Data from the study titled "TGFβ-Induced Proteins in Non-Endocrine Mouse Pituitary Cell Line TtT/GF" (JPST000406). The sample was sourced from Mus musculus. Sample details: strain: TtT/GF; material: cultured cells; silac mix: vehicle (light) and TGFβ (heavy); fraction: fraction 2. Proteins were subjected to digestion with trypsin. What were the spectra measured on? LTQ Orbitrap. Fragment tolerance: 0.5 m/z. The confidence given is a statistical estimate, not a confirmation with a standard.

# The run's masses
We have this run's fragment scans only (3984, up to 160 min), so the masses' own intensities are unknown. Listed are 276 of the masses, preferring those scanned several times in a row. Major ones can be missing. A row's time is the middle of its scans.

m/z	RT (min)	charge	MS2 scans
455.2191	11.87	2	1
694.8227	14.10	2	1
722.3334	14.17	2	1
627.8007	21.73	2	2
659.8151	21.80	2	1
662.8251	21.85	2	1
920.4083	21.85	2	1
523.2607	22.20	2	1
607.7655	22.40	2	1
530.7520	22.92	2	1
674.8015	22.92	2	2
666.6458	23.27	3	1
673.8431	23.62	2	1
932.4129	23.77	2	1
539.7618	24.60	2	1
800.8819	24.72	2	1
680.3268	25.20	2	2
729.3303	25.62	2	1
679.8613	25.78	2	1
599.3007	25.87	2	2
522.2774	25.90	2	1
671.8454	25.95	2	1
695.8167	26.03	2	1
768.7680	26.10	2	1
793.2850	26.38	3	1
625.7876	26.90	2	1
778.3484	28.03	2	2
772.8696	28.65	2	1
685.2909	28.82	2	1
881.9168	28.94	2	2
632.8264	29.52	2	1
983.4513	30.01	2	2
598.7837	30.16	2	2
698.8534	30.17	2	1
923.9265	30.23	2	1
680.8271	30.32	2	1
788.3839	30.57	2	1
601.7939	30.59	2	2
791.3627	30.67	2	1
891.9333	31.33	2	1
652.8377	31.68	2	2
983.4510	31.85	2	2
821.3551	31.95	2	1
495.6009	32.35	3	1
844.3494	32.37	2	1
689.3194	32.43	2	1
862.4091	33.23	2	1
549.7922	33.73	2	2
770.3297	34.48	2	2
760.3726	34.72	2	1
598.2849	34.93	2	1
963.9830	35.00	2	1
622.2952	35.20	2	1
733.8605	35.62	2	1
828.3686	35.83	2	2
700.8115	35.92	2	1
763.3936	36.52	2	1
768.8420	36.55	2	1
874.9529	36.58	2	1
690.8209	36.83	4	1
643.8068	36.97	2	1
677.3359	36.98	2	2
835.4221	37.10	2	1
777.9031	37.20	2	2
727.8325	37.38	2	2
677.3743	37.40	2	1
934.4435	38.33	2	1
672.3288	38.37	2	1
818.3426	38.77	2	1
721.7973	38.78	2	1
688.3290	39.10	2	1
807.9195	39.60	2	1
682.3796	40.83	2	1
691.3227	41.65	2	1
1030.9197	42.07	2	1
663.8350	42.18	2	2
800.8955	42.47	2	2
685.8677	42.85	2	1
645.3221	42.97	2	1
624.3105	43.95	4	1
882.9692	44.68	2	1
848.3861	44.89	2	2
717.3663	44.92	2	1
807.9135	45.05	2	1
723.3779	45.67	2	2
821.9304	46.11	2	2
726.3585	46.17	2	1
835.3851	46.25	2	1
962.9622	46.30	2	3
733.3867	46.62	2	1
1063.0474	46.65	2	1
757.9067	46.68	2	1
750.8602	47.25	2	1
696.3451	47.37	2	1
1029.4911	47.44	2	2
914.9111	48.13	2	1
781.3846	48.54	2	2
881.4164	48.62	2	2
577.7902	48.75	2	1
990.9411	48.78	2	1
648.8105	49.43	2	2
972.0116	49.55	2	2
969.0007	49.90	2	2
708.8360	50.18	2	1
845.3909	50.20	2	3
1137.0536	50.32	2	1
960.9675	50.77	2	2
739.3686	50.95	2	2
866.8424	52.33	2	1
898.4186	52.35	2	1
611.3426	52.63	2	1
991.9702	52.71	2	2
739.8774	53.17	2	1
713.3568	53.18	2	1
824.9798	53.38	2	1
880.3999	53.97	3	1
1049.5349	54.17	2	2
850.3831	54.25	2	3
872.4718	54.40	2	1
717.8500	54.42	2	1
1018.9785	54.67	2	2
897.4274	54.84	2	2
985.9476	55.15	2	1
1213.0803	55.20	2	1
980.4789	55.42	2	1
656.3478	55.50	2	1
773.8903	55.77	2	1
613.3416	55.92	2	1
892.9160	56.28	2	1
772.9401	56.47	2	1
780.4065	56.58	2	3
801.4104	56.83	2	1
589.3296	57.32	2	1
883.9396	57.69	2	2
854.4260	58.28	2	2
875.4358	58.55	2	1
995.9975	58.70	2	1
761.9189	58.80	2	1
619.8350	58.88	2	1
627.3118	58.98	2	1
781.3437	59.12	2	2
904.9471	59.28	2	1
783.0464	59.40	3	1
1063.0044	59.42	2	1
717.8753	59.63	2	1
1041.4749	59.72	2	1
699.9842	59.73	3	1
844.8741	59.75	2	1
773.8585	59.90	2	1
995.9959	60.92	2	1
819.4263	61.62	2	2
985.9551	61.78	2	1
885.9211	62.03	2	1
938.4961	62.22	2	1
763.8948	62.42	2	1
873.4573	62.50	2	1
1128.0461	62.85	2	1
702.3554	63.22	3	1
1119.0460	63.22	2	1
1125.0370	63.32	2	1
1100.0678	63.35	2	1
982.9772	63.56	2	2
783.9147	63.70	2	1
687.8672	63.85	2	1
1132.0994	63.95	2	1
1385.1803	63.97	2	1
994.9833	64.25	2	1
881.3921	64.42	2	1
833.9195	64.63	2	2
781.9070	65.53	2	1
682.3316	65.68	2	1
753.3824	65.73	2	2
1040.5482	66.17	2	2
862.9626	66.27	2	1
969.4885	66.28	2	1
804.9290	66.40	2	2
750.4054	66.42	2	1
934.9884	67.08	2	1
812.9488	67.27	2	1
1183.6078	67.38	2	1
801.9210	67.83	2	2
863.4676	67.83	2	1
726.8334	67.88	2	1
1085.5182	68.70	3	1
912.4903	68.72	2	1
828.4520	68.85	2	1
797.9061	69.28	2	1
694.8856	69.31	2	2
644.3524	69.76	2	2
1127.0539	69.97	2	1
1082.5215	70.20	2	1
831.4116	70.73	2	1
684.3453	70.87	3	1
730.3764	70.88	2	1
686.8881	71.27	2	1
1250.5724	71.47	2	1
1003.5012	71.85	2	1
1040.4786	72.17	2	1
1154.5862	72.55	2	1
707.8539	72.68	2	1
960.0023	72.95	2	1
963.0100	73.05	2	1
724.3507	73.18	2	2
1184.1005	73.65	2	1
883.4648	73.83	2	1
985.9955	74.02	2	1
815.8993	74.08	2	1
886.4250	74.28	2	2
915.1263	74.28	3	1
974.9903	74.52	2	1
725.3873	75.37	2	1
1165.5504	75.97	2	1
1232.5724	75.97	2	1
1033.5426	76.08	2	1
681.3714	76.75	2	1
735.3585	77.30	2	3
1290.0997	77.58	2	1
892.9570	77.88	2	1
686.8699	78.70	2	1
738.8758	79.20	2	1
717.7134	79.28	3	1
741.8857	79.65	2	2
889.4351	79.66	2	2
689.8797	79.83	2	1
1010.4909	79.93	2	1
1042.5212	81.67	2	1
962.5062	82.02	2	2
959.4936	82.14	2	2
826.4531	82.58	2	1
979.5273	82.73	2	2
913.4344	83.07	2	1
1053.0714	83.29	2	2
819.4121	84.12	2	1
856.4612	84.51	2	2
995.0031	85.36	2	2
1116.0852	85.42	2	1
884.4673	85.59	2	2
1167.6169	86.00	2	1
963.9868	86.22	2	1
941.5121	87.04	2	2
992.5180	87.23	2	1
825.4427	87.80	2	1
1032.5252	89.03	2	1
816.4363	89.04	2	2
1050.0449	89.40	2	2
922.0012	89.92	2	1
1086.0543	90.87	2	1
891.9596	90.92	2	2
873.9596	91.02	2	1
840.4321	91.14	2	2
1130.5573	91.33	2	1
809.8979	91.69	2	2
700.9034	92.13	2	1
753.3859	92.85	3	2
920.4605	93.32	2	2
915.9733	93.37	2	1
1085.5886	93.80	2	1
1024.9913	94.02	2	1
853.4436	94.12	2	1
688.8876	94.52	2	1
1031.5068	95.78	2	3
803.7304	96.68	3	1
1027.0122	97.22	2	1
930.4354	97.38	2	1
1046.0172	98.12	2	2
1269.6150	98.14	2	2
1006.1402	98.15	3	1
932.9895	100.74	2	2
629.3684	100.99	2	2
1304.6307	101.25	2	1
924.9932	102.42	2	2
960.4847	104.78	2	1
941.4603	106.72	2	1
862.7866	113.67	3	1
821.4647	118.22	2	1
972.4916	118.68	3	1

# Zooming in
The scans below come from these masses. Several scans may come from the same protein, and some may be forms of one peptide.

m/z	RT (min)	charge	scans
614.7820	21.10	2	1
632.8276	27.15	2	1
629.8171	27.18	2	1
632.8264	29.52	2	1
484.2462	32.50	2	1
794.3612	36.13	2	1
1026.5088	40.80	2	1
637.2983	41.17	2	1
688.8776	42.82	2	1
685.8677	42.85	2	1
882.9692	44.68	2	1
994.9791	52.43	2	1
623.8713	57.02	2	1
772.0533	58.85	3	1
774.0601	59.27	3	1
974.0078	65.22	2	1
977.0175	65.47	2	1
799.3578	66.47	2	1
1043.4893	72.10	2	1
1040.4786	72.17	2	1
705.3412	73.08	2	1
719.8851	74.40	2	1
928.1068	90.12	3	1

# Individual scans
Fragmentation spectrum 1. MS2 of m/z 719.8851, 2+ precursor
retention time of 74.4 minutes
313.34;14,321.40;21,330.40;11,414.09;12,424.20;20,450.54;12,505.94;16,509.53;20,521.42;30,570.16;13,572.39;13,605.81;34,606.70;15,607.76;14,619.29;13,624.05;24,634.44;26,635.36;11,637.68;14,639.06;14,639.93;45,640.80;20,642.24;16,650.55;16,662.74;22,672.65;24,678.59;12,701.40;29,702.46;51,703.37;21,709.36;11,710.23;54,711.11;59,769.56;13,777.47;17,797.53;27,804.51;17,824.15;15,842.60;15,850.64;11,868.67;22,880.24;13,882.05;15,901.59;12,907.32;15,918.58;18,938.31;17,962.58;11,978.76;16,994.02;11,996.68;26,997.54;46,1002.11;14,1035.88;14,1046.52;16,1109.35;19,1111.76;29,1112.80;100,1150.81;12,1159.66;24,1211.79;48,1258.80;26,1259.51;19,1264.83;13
What it could be: {"LNVDEAFEQLVR(+6)": 0.99}
From: Ras-related protein R-Ras (Rras, P10833)
Peaks accounted for: y4 = 521.42, y5 = 650.55, y6 = 797.53, y7 = 868.67, y8 = 997.54, y9 = 1112.80, y10 = 1211.79, b8 = 918.58, b9 = 1046.52, b10 = 1159.66, b11 = 1258.80, y7-H2O = 850.64, b8-NH3 = 901.59, prec-H2O^2 = 711.11

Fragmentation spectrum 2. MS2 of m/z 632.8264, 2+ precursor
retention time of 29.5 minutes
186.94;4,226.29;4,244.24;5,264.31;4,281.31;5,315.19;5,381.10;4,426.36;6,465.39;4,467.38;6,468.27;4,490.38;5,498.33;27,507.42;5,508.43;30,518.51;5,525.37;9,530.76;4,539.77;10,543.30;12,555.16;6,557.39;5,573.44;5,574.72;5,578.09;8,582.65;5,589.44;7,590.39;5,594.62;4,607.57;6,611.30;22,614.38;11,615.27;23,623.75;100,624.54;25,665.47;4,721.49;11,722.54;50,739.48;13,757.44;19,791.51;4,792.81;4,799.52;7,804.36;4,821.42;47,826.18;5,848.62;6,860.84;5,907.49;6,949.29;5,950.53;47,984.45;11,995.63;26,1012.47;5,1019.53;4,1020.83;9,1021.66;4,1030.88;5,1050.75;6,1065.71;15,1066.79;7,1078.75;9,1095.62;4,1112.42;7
What it could be: {"GEGAEVDVNLQK(+6)": 0.99}
From: AHNAK nucleoprotein (Ahnak, E9Q616)
Peaks accounted for: y2 = 281.31, y4 = 508.43, y5 = 607.57, y6 = 722.54, y7 = 821.42, y8 = 950.53, y10 = 1078.75, y10^2 = 539.77, b3 = 244.24, b4 = 315.19, b6 = 543.30, b8 = 757.44, b10 = 984.45, y2-NH3 = 264.31, y4-H2O = 490.38, y5-H2O = 589.44, b3-H2O = 226.29, b5-H2O = 426.36, b6-H2O = 525.37, b8-H2O = 739.48, b11-NH3 = 1095.62, prec-H2O^2 = 623.75

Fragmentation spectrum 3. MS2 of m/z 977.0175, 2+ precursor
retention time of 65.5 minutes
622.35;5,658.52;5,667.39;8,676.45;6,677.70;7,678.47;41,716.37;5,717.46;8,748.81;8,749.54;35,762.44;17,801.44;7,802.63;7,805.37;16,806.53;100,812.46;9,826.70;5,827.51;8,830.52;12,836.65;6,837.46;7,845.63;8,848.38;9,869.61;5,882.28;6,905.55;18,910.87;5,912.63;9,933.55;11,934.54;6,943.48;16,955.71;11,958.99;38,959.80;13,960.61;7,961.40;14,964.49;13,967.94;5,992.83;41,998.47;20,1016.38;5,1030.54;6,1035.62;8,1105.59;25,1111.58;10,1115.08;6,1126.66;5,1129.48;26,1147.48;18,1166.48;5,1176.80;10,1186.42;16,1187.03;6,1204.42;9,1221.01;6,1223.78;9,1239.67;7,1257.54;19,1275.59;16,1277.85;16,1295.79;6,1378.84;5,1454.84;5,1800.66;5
What it could be: {"MSGIDATTALSVGAPDVTLK(+6)": 0.99}
From: AHNAK nucleoprotein (Ahnak, E9Q616)
Peaks accounted for: y6 = 678.47, y7 = 749.54, y8 = 806.53, y9 = 905.55, y10 = 992.83, y11 = 1105.59, y12 = 1176.80, y13 = 1277.85, y14 = 1378.84, b7 = 676.45, b9 = 848.38, b10 = 961.40, b12 = 1147.48, b13 = 1204.42, b14 = 1275.59, b7-H2O = 658.52, b9-H2O = 830.52, b10-H2O = 943.48, b11-H2O = 1030.54, b12-H2O = 1129.48, b14-H2O = 1257.54, a10 = 933.55

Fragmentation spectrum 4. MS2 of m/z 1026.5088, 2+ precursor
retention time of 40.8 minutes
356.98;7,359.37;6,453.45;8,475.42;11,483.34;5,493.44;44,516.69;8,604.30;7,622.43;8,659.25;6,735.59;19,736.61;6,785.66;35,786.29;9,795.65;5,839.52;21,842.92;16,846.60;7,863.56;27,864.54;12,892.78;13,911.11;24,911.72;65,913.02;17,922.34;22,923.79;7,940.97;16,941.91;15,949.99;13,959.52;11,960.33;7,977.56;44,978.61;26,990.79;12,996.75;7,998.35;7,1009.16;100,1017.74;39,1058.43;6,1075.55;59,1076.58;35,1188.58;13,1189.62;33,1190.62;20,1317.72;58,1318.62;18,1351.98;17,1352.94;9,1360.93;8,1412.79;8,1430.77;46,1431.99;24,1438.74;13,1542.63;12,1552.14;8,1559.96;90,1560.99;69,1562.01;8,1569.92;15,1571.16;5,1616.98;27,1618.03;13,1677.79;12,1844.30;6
What it could be: {"GPNVDMSR(+6)PDIEIEGPEGK(+6)": 0.99}
From: AHNAK nucleoprotein (Ahnak, E9Q616)
Peaks accounted for: y5 = 493.44, y6 = 622.43, y7 = 735.59, y9 = 977.56, y11 = 1189.62, y12 = 1351.98, y13 = 1438.74, y14 = 1569.92, y14^2 = 785.66, y15^2 = 842.92, y16^2 = 892.78, y18^2 = 998.35, b5 = 483.34, b8 = 863.56, b10 = 1075.55, b11 = 1188.58, b12 = 1317.72, b13 = 1430.77, b14 = 1559.96, b15 = 1616.98, b17^2 = 922.34, y5-H2O = 475.42, y6-H2O = 604.30, y9-H2O = 959.52, b10-NH3 = 1058.43, b13-H2O = 1412.79, prec-H2O^2 = 1017.74, y7+i = 736.61, y9-H2O+i = 960.33, y9+i = 978.61, b10+i = 1076.58, y11+i = 1190.62, b12+i = 1318.62, y12+i = 1352.94, b14+i = 1560.99, b15+i = 1618.03

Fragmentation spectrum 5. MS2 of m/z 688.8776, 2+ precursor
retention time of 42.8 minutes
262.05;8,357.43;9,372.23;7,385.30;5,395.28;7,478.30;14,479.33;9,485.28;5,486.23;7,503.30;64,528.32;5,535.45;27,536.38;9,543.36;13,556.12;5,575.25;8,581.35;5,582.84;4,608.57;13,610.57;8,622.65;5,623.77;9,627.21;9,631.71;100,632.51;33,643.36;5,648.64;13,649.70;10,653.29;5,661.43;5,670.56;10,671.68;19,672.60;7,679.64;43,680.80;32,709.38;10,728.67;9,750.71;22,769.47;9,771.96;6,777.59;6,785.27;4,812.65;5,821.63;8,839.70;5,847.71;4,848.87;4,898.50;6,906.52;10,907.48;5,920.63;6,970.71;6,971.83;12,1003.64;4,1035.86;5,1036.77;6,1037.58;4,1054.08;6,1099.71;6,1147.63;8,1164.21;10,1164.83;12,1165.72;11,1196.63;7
What it could be: {"VLEDVAAAEQGLR(+6)": 0.99}
From: Death-associated protein kinase 3 (Dapk3, O54784)
Peaks accounted for: y5 = 608.57, y6 = 679.64, y7 = 750.71, y8 = 821.63, y9 = 920.63, y10 = 1035.86, y11 = 1164.83, b8 = 769.47, b9 = 898.50, b12 = 1196.63, y6-H2O = 661.43, a7 = 670.56, y11+i = 1165.72

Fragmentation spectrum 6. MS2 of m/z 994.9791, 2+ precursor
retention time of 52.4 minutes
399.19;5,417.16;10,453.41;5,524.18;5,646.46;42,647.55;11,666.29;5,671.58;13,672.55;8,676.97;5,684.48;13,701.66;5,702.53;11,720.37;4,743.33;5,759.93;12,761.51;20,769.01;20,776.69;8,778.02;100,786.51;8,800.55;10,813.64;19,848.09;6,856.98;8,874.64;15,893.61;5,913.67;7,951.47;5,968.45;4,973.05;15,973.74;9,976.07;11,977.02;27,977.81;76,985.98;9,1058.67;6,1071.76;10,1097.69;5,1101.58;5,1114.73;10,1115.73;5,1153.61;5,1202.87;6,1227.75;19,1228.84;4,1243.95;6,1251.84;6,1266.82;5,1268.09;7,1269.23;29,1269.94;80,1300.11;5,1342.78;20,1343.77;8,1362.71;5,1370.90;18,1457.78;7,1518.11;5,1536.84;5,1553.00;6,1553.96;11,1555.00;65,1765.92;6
What it could be: {"EFSAPSTPTGTLEFAGGDAK(+6)": 0.99}
From: AHNAK nucleoprotein (Ahnak, E9Q616)
Peaks accounted for: y5 = 453.41, y7 = 671.58, y8 = 800.55, y9 = 913.67, y11 = 1071.76, y13 = 1269.94, y14 = 1370.90, y15 = 1457.78, y16 = 1555.00, y16^2 = 778.02, y17^2 = 813.64, b7 = 720.37, b15 = 1536.84, b18 = 1765.92, y13-H2O = 1251.84, y18-H2O^2 = 848.09, b7-H2O = 702.53, b11-H2O = 1058.67, prec-H2O^2 = 985.98

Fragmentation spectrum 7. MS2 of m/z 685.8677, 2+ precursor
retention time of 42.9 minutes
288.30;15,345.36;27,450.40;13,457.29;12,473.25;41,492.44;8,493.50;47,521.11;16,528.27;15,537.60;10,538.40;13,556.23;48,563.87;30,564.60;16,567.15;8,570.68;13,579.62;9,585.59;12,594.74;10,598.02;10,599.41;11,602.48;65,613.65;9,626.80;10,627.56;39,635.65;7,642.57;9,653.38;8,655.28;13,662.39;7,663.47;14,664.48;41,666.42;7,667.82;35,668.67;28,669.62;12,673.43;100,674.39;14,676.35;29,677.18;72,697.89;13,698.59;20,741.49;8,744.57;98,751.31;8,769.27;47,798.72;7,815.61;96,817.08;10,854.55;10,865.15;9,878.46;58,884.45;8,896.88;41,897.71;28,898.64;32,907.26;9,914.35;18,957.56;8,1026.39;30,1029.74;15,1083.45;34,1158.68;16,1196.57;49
Against scan 5, the neutral mass is about 6.02 Da lighter. Shared peaks include scan 5's b8, b9 and b12. Shifted by that mass: that scan's y5 to 602.48, y6 to 673.43, y7 to 744.57, y8 to 815.61, y9 to 914.35.
What it could be: {"VLEDVAAAEQGLR": 0.99}
From: Death-associated protein kinase 3 (Dapk3, O54784)
Peaks accounted for: y2 = 288.30, y3 = 345.36, y4 = 473.25, y5 = 602.48, y6 = 673.43, y7 = 744.57, y8 = 815.61, y9 = 914.35, y10 = 1029.74, y11 = 1158.68, b4 = 457.29, b5 = 556.23, b7 = 698.59, b8 = 769.27, b9 = 898.64, b10 = 1026.39, b11 = 1083.45, b12 = 1196.57, y8-NH3 = 798.72, b5-H2O = 538.40, b8-H2O = 751.31, a5 = 528.27, b6 or y12-H2O^2 = 627.56, prec-H2O^2 = 677.18, y6+i = 674.39

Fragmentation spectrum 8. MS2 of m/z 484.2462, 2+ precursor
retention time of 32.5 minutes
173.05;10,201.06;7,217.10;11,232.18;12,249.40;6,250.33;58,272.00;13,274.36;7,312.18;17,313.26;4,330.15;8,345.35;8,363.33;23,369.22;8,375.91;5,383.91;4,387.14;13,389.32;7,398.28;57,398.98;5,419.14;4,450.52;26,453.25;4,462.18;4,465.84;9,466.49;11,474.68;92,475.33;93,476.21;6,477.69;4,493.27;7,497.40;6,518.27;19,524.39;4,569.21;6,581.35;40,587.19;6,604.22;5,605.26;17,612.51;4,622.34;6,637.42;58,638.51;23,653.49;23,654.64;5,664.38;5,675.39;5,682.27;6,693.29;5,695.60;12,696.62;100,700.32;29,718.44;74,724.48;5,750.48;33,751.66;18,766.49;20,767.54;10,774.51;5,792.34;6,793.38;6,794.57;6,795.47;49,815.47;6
What it could be: {"GDVDMSLPK(+6)": 0.99}
From: AHNAK nucleoprotein (Ahnak, E9Q616)
Peaks accounted for: y2 = 250.33, y3 = 363.33, y4 = 450.52, y5 = 581.35, y6 = 696.62, y7 = 795.47, y7^2 = 398.28, b2 = 173.05, b3 = 272.00, b4 = 387.14, b5 = 518.27, b6 = 605.26, b7 = 718.44, b8 = 815.47, y2-H2O = 232.18, y3-H2O = 345.35, b4-H2O = 369.22, b6-H2O = 587.19, b7-H2O = 700.32, prec-H2O^2 = 475.33

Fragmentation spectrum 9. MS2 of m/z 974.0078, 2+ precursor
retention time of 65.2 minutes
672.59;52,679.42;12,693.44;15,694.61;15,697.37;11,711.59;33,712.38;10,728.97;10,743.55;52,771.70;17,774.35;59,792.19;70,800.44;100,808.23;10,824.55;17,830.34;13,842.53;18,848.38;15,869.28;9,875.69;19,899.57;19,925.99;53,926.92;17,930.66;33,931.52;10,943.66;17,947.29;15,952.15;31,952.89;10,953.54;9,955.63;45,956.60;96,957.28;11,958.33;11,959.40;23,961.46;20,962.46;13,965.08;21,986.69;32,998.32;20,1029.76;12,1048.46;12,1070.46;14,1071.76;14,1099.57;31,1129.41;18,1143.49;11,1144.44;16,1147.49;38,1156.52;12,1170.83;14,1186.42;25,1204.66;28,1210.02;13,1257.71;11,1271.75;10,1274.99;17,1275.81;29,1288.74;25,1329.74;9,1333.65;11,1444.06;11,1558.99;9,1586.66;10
Compared with scan 3, the neutral mass is about 6.02 Da lighter. Shared peaks include scan 3's b9, b10, b12, b13 and b14. Shifted by that mass: that scan's y6 to 672.59, y7 to 743.55, y8 to 800.44, y9 to 899.57, y10 to 986.69.
What it could be: {"MSGIDATTALSVGAPDVTLK": 0.99}
From: AHNAK nucleoprotein (Ahnak, E9Q616)
Peaks accounted for: y6 = 672.59, y7 = 743.55, y8 = 800.44, y9 = 899.57, y10 = 986.69, y11 = 1099.57, y12 = 1170.83, y13 = 1271.75, y15 = 1444.06, y16 = 1558.99, b9 = 848.38, b10 = 961.46, b11 = 1048.46, b12 = 1147.49, b13 = 1204.66, b14 = 1275.81, b17 = 1586.66, b9-H2O = 830.34, b14-H2O = 1257.71, prec-H2O^2 = 965.08, b10+i = 962.46

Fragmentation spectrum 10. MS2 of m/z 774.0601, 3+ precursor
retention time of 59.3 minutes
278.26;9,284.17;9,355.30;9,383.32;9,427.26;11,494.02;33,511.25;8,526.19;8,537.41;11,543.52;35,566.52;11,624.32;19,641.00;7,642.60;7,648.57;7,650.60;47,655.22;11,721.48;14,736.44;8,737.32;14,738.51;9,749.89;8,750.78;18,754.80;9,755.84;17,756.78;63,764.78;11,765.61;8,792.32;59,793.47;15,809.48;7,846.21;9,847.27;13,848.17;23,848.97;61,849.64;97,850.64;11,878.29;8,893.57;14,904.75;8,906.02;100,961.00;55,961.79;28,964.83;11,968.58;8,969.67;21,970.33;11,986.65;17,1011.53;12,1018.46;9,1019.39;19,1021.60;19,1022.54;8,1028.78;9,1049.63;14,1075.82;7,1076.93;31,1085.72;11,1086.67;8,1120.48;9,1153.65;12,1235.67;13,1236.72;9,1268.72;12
What it could be: {"APDVQLNAPDVDVHGPEWNLK(+6)": 0.99}
From: AHNAK nucleoprotein (Ahnak, E9Q616)
Peaks accounted for: y8 = 986.65, y8^2 = 494.02, y9 = 1085.72, y9^2 = 543.52, y11^2 = 650.60, y13^2 = 756.78, y15^2 = 848.97, y17^2 = 969.67, y19^2 = 1076.93, b3 = 284.17, b4 = 383.32, b6 = 624.32, b8 = 809.48, b10 = 1021.60, b11 = 1120.48, b12 = 1235.67, b14^2 = 736.44, b15^2 = 764.78, b17^2 = 878.29, y8-H2O = 968.58, b7-NH3 = 721.48, b20-H2O^2 = 1075.82, b5 or b10^2 = 511.25, y4 or y15^3 = 566.52, y6 or y14^2 = 792.32, y18^2 or b19-H2O^2 = 1019.39, b10+i = 1022.54, y9+i = 1086.67, b12+i = 1236.72

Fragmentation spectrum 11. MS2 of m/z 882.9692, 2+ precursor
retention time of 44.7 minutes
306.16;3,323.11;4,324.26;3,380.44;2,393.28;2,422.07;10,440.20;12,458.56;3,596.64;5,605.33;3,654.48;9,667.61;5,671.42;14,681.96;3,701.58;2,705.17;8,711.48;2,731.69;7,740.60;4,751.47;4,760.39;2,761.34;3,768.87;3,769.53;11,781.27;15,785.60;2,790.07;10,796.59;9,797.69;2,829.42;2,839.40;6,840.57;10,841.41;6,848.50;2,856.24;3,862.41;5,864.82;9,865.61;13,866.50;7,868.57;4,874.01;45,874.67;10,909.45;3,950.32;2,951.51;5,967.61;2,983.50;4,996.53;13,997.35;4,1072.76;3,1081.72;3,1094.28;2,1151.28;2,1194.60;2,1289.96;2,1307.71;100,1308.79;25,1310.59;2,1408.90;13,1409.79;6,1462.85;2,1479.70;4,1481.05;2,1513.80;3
What it could be: {"VSVATPDVSLEASEGAVK(+6)": 0.99}
From: AHNAK nucleoprotein (Ahnak, E9Q616)
Peaks accounted for: y4 = 380.44, y6 = 596.64, y7 = 667.61, y8 = 796.59, y10 = 996.53, y13 = 1307.71, y13^2 = 654.48, y14 = 1408.90, y14^2 = 705.17, y15^2 = 740.60, y16^2 = 790.07, b5 = 458.56, b8 = 769.53, b16 = 1513.80, y13-H2O = 1289.96, y15-NH3 = 1462.85, y16-H2O^2 = 781.27, b5-H2O = 440.20, b8-H2O = 751.47, prec-H2O^2 = 874.01, y8+i = 797.69, y10+i = 997.35, y13+i = 1308.79, y14+i = 1409.79

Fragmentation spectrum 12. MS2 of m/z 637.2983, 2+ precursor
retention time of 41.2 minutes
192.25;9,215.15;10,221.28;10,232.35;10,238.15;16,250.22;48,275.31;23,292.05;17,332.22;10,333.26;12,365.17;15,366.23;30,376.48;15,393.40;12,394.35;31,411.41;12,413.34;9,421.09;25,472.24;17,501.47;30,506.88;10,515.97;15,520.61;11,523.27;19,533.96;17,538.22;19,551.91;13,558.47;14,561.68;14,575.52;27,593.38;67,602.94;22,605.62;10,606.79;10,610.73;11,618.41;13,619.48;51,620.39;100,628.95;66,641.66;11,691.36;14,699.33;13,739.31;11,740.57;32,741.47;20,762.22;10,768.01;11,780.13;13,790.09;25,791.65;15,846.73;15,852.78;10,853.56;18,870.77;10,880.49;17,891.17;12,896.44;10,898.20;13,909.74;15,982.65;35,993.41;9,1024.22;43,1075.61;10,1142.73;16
What it could be: {"MC(cam)EIVFEDPK(+6)": 0.99}
From: Bifunctional glutamate/proline--tRNA ligase (Eprs1, Q8CGC7)
Peaks accounted for: y2 = 250.22, y3 = 365.17, y6 = 740.57, y7 = 853.56, y8 = 982.65, y9 = 1142.73, b2 = 292.05, b3 = 421.09, b8 = 1024.22, y6+i = 741.47

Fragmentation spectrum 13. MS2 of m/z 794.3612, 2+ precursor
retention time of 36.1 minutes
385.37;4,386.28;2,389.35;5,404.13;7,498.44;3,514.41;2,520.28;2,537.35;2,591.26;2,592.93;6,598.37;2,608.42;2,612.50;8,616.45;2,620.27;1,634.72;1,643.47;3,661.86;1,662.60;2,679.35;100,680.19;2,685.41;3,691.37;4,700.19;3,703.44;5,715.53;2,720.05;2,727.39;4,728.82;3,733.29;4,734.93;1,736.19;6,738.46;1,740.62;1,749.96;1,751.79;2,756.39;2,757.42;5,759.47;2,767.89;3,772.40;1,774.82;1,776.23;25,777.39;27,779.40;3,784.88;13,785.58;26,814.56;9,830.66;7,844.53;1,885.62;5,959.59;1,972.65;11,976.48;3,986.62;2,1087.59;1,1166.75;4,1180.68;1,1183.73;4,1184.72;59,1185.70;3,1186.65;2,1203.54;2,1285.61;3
What it could be: {"MGNTPDSASDNLGFR(+6)": 0.99}
From: Inactive C-alpha-formylglycine-generating enzyme 2 (Sumf2, Q8BPG6)
Peaks accounted for: y3 = 385.37, y4 = 498.44, y5 = 612.50, y6 = 727.39, y7 = 814.56, y8 = 885.62, y9 = 972.65, y11 = 1184.72, y11^2 = 592.93, y12^2 = 643.47, b6 = 616.45, b7 = 703.44, b10 = 976.48, y11-H2O = 1166.75, b7-H2O = 685.41, b8-H2O = 756.39, b8-NH3 = 757.42, prec-H2O^2 = 785.58

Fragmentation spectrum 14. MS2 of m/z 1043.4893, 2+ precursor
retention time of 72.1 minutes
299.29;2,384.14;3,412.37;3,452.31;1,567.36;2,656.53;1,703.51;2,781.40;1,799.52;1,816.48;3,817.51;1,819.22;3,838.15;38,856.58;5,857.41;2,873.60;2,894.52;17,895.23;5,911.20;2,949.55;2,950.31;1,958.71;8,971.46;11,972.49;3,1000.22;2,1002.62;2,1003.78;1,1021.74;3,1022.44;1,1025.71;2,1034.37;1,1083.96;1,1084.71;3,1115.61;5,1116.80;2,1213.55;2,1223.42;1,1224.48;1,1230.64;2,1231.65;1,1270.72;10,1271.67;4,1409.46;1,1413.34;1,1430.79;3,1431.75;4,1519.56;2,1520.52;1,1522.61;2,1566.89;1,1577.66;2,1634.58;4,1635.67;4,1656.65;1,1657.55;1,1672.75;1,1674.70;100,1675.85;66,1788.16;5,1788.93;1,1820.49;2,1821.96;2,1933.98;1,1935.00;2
What it could be: {"VAQIPFC(cam)GEIDC(cam)EDWIK(+6)": 0.99}
From: Bifunctional glutamate/proline--tRNA ligase (Eprs1, Q8CGC7)
Peaks accounted for: y4 = 567.36, y7 = 971.46, y8 = 1084.71, y10 = 1270.72, y11 = 1430.79, y12 = 1577.66, y13 = 1674.70, y13^2 = 838.15, y14^2 = 894.52, y15^2 = 958.71, b4 = 412.37, b7 = 816.48, b10 = 1115.61, b11 = 1230.64, b13 = 1519.56, b14 = 1634.58, y15-H2O^2 = 949.55, b7+i = 817.51, y7+i = 972.49, b10+i = 1116.80, b11+i = 1231.65, y10+i = 1271.67, y11+i = 1431.75, b13+i = 1520.52, b14+i = 1635.67, y13+i = 1675.85

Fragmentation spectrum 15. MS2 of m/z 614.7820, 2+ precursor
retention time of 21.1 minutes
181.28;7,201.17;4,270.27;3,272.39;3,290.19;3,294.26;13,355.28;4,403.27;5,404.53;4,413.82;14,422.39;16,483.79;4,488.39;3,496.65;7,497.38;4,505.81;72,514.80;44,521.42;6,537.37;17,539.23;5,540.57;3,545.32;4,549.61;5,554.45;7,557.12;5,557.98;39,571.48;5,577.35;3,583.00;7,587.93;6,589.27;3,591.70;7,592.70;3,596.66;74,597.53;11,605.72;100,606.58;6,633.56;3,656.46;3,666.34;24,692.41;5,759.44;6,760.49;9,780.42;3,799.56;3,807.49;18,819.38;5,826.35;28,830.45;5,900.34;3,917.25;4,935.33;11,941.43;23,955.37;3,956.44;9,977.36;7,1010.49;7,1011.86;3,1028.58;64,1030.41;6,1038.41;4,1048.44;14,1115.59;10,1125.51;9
What it could be: {"LSSDC(cam)EDQIR(+6)": 0.99}
From: Golgi apparatus protein 1 (Glg1, Q61543)
Peaks accounted for: y1 = 181.28, y2 = 294.26, y3 = 422.39, y4 = 537.37, y5 = 666.34, y6 = 826.35, y6^2 = 413.82, y7 = 941.43, y8 = 1028.58, y8^2 = 514.80, y9 = 1115.59, b2 = 201.17, b4 = 403.27, b6 = 692.41, b7 = 807.49, b8 = 935.33, b9 = 1048.44, y8-H2O = 1010.49, y8-H2O^2 = 505.81, b3-H2O = 270.27, b5-H2O = 545.32, b8-H2O = 917.25, b9-H2O = 1030.41, prec-H2O^2 = 605.72

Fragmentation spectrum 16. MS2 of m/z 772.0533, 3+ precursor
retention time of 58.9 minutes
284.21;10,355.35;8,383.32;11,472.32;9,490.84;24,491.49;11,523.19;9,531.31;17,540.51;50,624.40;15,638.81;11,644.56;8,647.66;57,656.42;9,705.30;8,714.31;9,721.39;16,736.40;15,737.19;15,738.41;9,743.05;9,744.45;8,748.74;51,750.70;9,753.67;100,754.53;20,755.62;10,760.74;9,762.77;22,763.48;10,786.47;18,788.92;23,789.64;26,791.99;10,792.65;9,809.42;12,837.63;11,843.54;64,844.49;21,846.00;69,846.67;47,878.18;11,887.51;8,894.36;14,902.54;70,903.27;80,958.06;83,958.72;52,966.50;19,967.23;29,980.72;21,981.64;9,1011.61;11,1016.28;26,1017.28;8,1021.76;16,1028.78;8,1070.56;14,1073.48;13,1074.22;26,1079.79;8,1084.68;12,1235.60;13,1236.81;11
Against scan 10, the neutral mass is about 6.02 Da lighter. Recurring here: scan 10's b3, b4, b6, b8, b10, b12, b14^2 and b17^2. Moved by the same mass, divided by the ion's charge: scan 10's y8 to 980.72, y8^2 to 490.84, y9 to 1079.79, y9^2 to 540.51, y11^2 to 647.66.
What it could be: {"APDVQLNAPDVDVHGPEWNLK": 0.99}
From: AHNAK nucleoprotein (Ahnak, E9Q616)
Peaks accounted for: y6 = 786.47, y7 = 843.54, y8 = 980.72, y8^2 = 490.84, y9 = 1079.79, y9^2 = 540.51, y11^2 = 647.66, y12^2 = 705.30, y13^2 = 753.67, y14^2 = 788.92, y15^2 = 846.00, y16^2 = 902.54, y17^2 = 966.50, y18^2 = 1016.28, y20^3 = 748.74, b3 = 284.21, b4 = 383.32, b6 = 624.40, b8 = 809.42, b10 = 1021.76, b12 = 1235.60, b14^2 = 736.40, b17^2 = 878.18, b20^2 = 1084.68, b7-NH3 = 721.39, a4 = 355.35, y7+i = 844.49, y8+i = 981.64

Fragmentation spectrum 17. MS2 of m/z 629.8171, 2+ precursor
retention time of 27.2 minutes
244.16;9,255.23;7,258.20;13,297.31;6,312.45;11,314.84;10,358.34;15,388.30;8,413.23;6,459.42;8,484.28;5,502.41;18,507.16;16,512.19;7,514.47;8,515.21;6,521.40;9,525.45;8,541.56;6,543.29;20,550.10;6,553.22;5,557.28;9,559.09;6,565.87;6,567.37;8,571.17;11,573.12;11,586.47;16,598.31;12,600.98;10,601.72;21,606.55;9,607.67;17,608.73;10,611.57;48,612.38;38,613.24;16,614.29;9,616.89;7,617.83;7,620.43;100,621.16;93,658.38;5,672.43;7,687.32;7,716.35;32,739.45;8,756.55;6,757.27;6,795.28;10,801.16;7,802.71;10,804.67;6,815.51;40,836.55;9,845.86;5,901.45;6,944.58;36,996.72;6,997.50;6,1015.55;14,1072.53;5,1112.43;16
Against scan 2, this peptide measures about 6.02 Da lighter. The peaks in common include scan 2's b3, b6 and b8. Shifted by that mass: that scan's y4 to 502.41, y6 to 716.35, y7 to 815.51, y8 to 944.58, y10 to 1072.53.
What it could be: {"GEGAEVDVNLQK": 0.99}
From: AHNAK nucleoprotein (Ahnak, E9Q616)
Peaks accounted for: y3 = 388.30, y4 = 502.41, y6 = 716.35, y7 = 815.51, y8 = 944.58, y9 = 1015.55, y10 = 1072.53, b3 = 244.16, b6 = 543.29, b7 = 658.38, b8 = 757.27, b11 = 1112.43, y2-NH3 = 258.20, y4-H2O = 484.28, y9-H2O = 997.50, b4-H2O = 297.31, b6-H2O = 525.45, b8-H2O = 739.45, a6 = 515.21, prec-H2O^2 = 620.43

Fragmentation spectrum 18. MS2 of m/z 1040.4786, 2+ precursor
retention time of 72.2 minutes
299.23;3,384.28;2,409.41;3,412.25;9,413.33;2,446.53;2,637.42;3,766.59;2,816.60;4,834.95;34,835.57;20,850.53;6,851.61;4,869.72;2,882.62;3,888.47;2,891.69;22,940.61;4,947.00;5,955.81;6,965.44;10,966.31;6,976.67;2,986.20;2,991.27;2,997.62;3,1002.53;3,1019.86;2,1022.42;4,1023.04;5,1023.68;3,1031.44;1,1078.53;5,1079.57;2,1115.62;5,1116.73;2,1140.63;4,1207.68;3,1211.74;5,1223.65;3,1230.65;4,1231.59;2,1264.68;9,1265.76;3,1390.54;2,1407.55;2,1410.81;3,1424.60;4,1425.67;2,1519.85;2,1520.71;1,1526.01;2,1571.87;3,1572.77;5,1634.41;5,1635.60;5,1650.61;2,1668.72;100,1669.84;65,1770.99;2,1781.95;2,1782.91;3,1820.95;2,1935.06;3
Relative to scan 14, the neutral mass is about 6.02 Da lighter. The peaks in common include that scan's b4, b7, b10 and b11. Moved by the same mass: that scan's y7 to 965.44, y8 to 1078.53, y10 to 1264.68, y11 to 1424.60, y13 to 1668.72.
What it could be: {"VAQIPFC(cam)GEIDC(cam)EDWIK": 0.99}
From: Bifunctional glutamate/proline--tRNA ligase (Eprs1, Q8CGC7)
Peaks accounted for: y6 = 850.53, y7 = 965.44, y8 = 1078.53, y9 = 1207.68, y10 = 1264.68, y11 = 1424.60, y13 = 1668.72, y13^2 = 834.95, y14^2 = 891.69, y16^2 = 991.27, b3 = 299.23, b4 = 412.25, b7 = 816.60, b9 = 1002.53, b10 = 1115.62, b11 = 1230.65, b12 = 1390.54, y11-NH3 = 1407.55, y14-H2O^2 = 882.62, b4+i = 413.33, y6+i = 851.61, y7+i = 966.31, y8+i = 1079.57, b10+i = 1116.73, b11+i = 1231.59, y10+i = 1265.76, y11+i = 1425.67, y13+i = 1669.84

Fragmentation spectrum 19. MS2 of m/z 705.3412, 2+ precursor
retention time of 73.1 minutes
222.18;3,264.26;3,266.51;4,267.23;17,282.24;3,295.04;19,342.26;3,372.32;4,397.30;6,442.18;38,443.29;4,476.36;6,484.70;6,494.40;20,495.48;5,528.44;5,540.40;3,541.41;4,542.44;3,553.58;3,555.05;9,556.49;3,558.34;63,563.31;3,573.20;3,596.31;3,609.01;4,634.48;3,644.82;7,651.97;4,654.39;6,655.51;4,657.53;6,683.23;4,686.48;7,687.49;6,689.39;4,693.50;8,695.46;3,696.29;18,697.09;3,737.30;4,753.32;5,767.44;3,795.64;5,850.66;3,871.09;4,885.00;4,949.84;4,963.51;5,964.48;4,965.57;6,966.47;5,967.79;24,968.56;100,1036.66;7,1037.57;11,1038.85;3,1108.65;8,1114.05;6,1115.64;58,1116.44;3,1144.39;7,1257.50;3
What it could be: {"MYFPDVEFDIK(+6)": 0.99}
From: AHNAK nucleoprotein (Ahnak, E9Q616)
Peaks accounted for: y4 = 528.44, y5 = 657.53, y8 = 968.56, y9 = 1115.64, y9^2 = 558.34, b2 = 295.04, b3 = 442.18, b5 = 654.39, b6 = 753.32, b9 = 1144.39, b10 = 1257.50, a2 = 267.23, prec-H2O^2 = 696.29, b3+i = 443.29, y9+i = 1116.44

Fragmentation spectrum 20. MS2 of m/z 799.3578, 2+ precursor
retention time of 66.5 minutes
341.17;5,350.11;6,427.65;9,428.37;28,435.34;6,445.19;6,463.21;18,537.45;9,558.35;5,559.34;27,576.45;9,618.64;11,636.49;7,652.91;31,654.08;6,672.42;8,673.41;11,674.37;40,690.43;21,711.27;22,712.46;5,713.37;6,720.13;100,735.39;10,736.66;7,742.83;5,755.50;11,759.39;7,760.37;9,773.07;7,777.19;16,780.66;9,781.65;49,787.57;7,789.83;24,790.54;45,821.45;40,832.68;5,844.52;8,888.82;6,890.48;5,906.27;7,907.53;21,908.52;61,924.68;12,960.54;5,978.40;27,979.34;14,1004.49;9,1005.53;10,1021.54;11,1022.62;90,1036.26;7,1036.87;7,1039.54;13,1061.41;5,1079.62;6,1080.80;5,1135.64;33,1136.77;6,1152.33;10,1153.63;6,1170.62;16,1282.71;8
What it could be: {"ISDFLNSFDMSC(cam)R(+6)": 0.99}
From: Protein BRICK1 (Brk1, Q91VR8)
Peaks accounted for: y2 = 341.17, y3 = 428.37, y4 = 559.34, y5 = 674.37, y6 = 821.45, y7 = 908.52, y8 = 1022.62, y9 = 1135.64, y10 = 1282.71, y12^2 = 742.83, b4 = 463.21, b5 = 576.45, b6 = 690.43, b8 = 924.68, b9 = 1039.54, b10 = 1170.62, y7-H2O = 890.48, y8-H2O = 1004.49, y8-NH3 = 1005.53, b5-H2O = 558.35, b6-H2O = 672.42, b6-NH3 = 673.41, b7-H2O = 759.39, b7-NH3 = 760.37, b8-NH3 = 907.53, b9-H2O = 1021.54, b10-NH3 = 1153.63, a4 = 435.34, prec-H2O^2 = 790.54, y9+i = 1136.77

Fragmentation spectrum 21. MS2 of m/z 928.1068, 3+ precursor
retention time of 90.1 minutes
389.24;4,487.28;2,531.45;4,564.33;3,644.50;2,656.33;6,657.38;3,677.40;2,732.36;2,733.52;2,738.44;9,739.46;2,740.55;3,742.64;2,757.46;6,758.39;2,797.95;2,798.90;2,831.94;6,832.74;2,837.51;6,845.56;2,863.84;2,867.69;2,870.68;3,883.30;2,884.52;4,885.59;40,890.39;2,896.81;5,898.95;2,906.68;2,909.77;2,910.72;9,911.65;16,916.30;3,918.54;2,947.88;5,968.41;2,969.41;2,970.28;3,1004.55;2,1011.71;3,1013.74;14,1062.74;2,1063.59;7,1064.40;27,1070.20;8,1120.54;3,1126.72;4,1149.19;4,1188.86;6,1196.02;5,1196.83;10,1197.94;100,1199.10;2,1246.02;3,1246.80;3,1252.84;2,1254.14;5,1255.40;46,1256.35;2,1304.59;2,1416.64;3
What it could be: {"IC(cam)DPGLTSFEPEALGNLVEGMDFHK(+6)": 0.99}
From: Calcium/calmodulin-dependent protein kinase type II subunit gamma (Camk2g, Q923T9)
Peaks accounted for: y6 = 740.55, y15^2 = 831.94, y16^2 = 896.81, y17^2 = 970.28, y18^2 = 1013.74, y19^2 = 1064.40, y21^2 = 1149.19, y22^2 = 1197.94, y23^2 = 1255.40, b3 = 389.24, b6 = 656.33, b7 = 757.46, y9-H2O = 1063.59, b6+i = 657.38, b7+i = 758.39

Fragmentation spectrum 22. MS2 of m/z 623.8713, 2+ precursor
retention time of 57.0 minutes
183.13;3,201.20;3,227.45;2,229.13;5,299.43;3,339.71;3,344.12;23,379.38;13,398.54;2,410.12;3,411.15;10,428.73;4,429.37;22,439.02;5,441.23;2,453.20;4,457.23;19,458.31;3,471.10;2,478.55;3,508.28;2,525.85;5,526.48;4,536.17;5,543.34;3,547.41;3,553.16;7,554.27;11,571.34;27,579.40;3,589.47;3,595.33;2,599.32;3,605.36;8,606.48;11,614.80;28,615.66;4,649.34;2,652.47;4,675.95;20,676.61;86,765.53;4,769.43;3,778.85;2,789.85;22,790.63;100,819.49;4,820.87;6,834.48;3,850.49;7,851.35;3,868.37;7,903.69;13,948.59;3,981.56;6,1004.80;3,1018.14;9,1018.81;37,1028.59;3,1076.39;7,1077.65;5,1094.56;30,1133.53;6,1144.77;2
What it could be: {"LDDINPTVLIK(+6)": 0.99}
From: Prostaglandin G/H synthase 2 (Ptgs2, Q05769)
Peaks accounted for: y3 = 379.38, y4 = 478.55, y5 = 579.40, y6 = 676.61, y7 = 790.63, y8 = 903.69, y9 = 1018.81, b2 = 229.13, b3 = 344.12, b4 = 457.23, b5 = 571.34, b7 = 769.43, b8 = 868.37, b9 = 981.56, b10 = 1094.56, b5-H2O = 553.16, b5-NH3 = 554.27, b8-H2O = 850.49, b10-NH3 = 1077.65, a2 = 201.20, a4 = 429.37, a5 = 543.34, prec-H2O^2 = 614.80, b4+i = 458.31

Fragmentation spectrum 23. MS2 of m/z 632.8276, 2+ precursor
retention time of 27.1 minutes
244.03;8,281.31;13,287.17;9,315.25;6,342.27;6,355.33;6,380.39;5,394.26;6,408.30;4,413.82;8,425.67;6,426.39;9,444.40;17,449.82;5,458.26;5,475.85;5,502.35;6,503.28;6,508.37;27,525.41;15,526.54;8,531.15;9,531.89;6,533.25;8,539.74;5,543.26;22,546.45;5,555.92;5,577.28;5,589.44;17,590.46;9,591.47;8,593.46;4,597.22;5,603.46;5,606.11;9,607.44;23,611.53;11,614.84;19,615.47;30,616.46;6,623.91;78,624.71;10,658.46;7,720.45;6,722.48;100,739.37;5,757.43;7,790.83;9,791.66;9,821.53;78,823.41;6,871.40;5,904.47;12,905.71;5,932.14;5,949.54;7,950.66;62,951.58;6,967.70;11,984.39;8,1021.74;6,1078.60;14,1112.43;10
Same precursor as scan 2, but 2 min earlier. Recurring here: that scan's b10, y2, y4, y5, y6, y7, y8 and y10.
What it could be: {"GEGAEVDVNLQK(+6)": 0.99}
From: AHNAK nucleoprotein (Ahnak, E9Q616)
Peaks accounted for: y2 = 281.31, y3 = 394.26, y4 = 508.37, y5 = 607.44, y6 = 722.48, y7 = 821.53, y8 = 950.66, y8^2 = 475.85, y9 = 1021.74, y10 = 1078.60, b3 = 244.03, b4 = 315.25, b5 = 444.40, b6 = 543.26, b7 = 658.46, b8 = 757.43, b9 = 871.40, b10 = 984.39, b11 = 1112.43, y5-H2O = 589.44, b8-H2O = 739.37, a4 = 287.17, prec-H2O^2 = 623.91, y5-H2O+i = 590.46, y8+i = 951.58

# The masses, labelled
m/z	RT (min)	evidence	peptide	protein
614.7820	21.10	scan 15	LSSDC(cam)EDQIR(+6)	Glg1
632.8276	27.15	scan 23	GEGAEVDVNLQK(+6)	Ahnak
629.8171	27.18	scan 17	GEGAEVDVNLQK	Ahnak
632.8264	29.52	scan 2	GEGAEVDVNLQK(+6)	Ahnak
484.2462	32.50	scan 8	GDVDMSLPK(+6)	Ahnak
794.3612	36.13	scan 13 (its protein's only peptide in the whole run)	MGNTPDSASDNLGFR(+6)	Sumf2 (rests on one peptide)
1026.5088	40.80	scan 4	GPNVDMSR(+6)PDIEIEGPEGK(+6)	Ahnak
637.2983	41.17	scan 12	MC(cam)EIVFEDPK(+6)	Eprs1
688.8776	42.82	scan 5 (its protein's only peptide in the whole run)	VLEDVAAAEQGLR(+6)	Dapk3 (rests on one peptide)
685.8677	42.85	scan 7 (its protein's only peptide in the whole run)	VLEDVAAAEQGLR	Dapk3 (rests on one peptide)
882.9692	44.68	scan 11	VSVATPDVSLEASEGAVK(+6)	Ahnak
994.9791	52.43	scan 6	EFSAPSTPTGTLEFAGGDAK(+6)	Ahnak
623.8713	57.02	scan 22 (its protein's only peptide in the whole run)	LDDINPTVLIK(+6)	Ptgs2 (rests on one peptide)
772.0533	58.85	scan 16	APDVQLNAPDVDVHGPEWNLK	Ahnak
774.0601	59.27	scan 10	APDVQLNAPDVDVHGPEWNLK(+6)	Ahnak
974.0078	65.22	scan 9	MSGIDATTALSVGAPDVTLK	Ahnak
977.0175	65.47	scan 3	MSGIDATTALSVGAPDVTLK(+6)	Ahnak
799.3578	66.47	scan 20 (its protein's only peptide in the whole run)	ISDFLNSFDMSC(cam)R(+6)	Brk1 (rests on one peptide)
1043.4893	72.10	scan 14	VAQIPFC(cam)GEIDC(cam)EDWIK(+6)	Eprs1
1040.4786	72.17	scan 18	VAQIPFC(cam)GEIDC(cam)EDWIK	Eprs1
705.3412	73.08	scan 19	MYFPDVEFDIK(+6)	Ahnak
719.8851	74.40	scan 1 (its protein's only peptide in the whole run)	LNVDEAFEQLVR(+6)	Rras (rests on one peptide)
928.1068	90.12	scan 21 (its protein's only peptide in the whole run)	IC(cam)DPGLTSFEPEALGNLVEGMDFHK(+6)	Camk2g (rests on one peptide)

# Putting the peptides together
- Scans 2, 3, 4, 6, 8, 9, 10, 11, 16, 17, 19 and 23: 8 peptides of AHNAK nucleoprotein (Ahnak, E9Q616). These scans cover residues 1644-1655, 2401-2419, 2835-2843, 3181-3201, 4868-4878, 5127-5146, 5165-5182 and 5561-5580 of its 5656 residues.
- Scans 12, 14 and 18: 2 peptides of Bifunctional glutamate/proline--tRNA ligase (Eprs1, Q8CGC7). These scans cover residues 1251-1260 and 1442-1458 of its 1512 residues.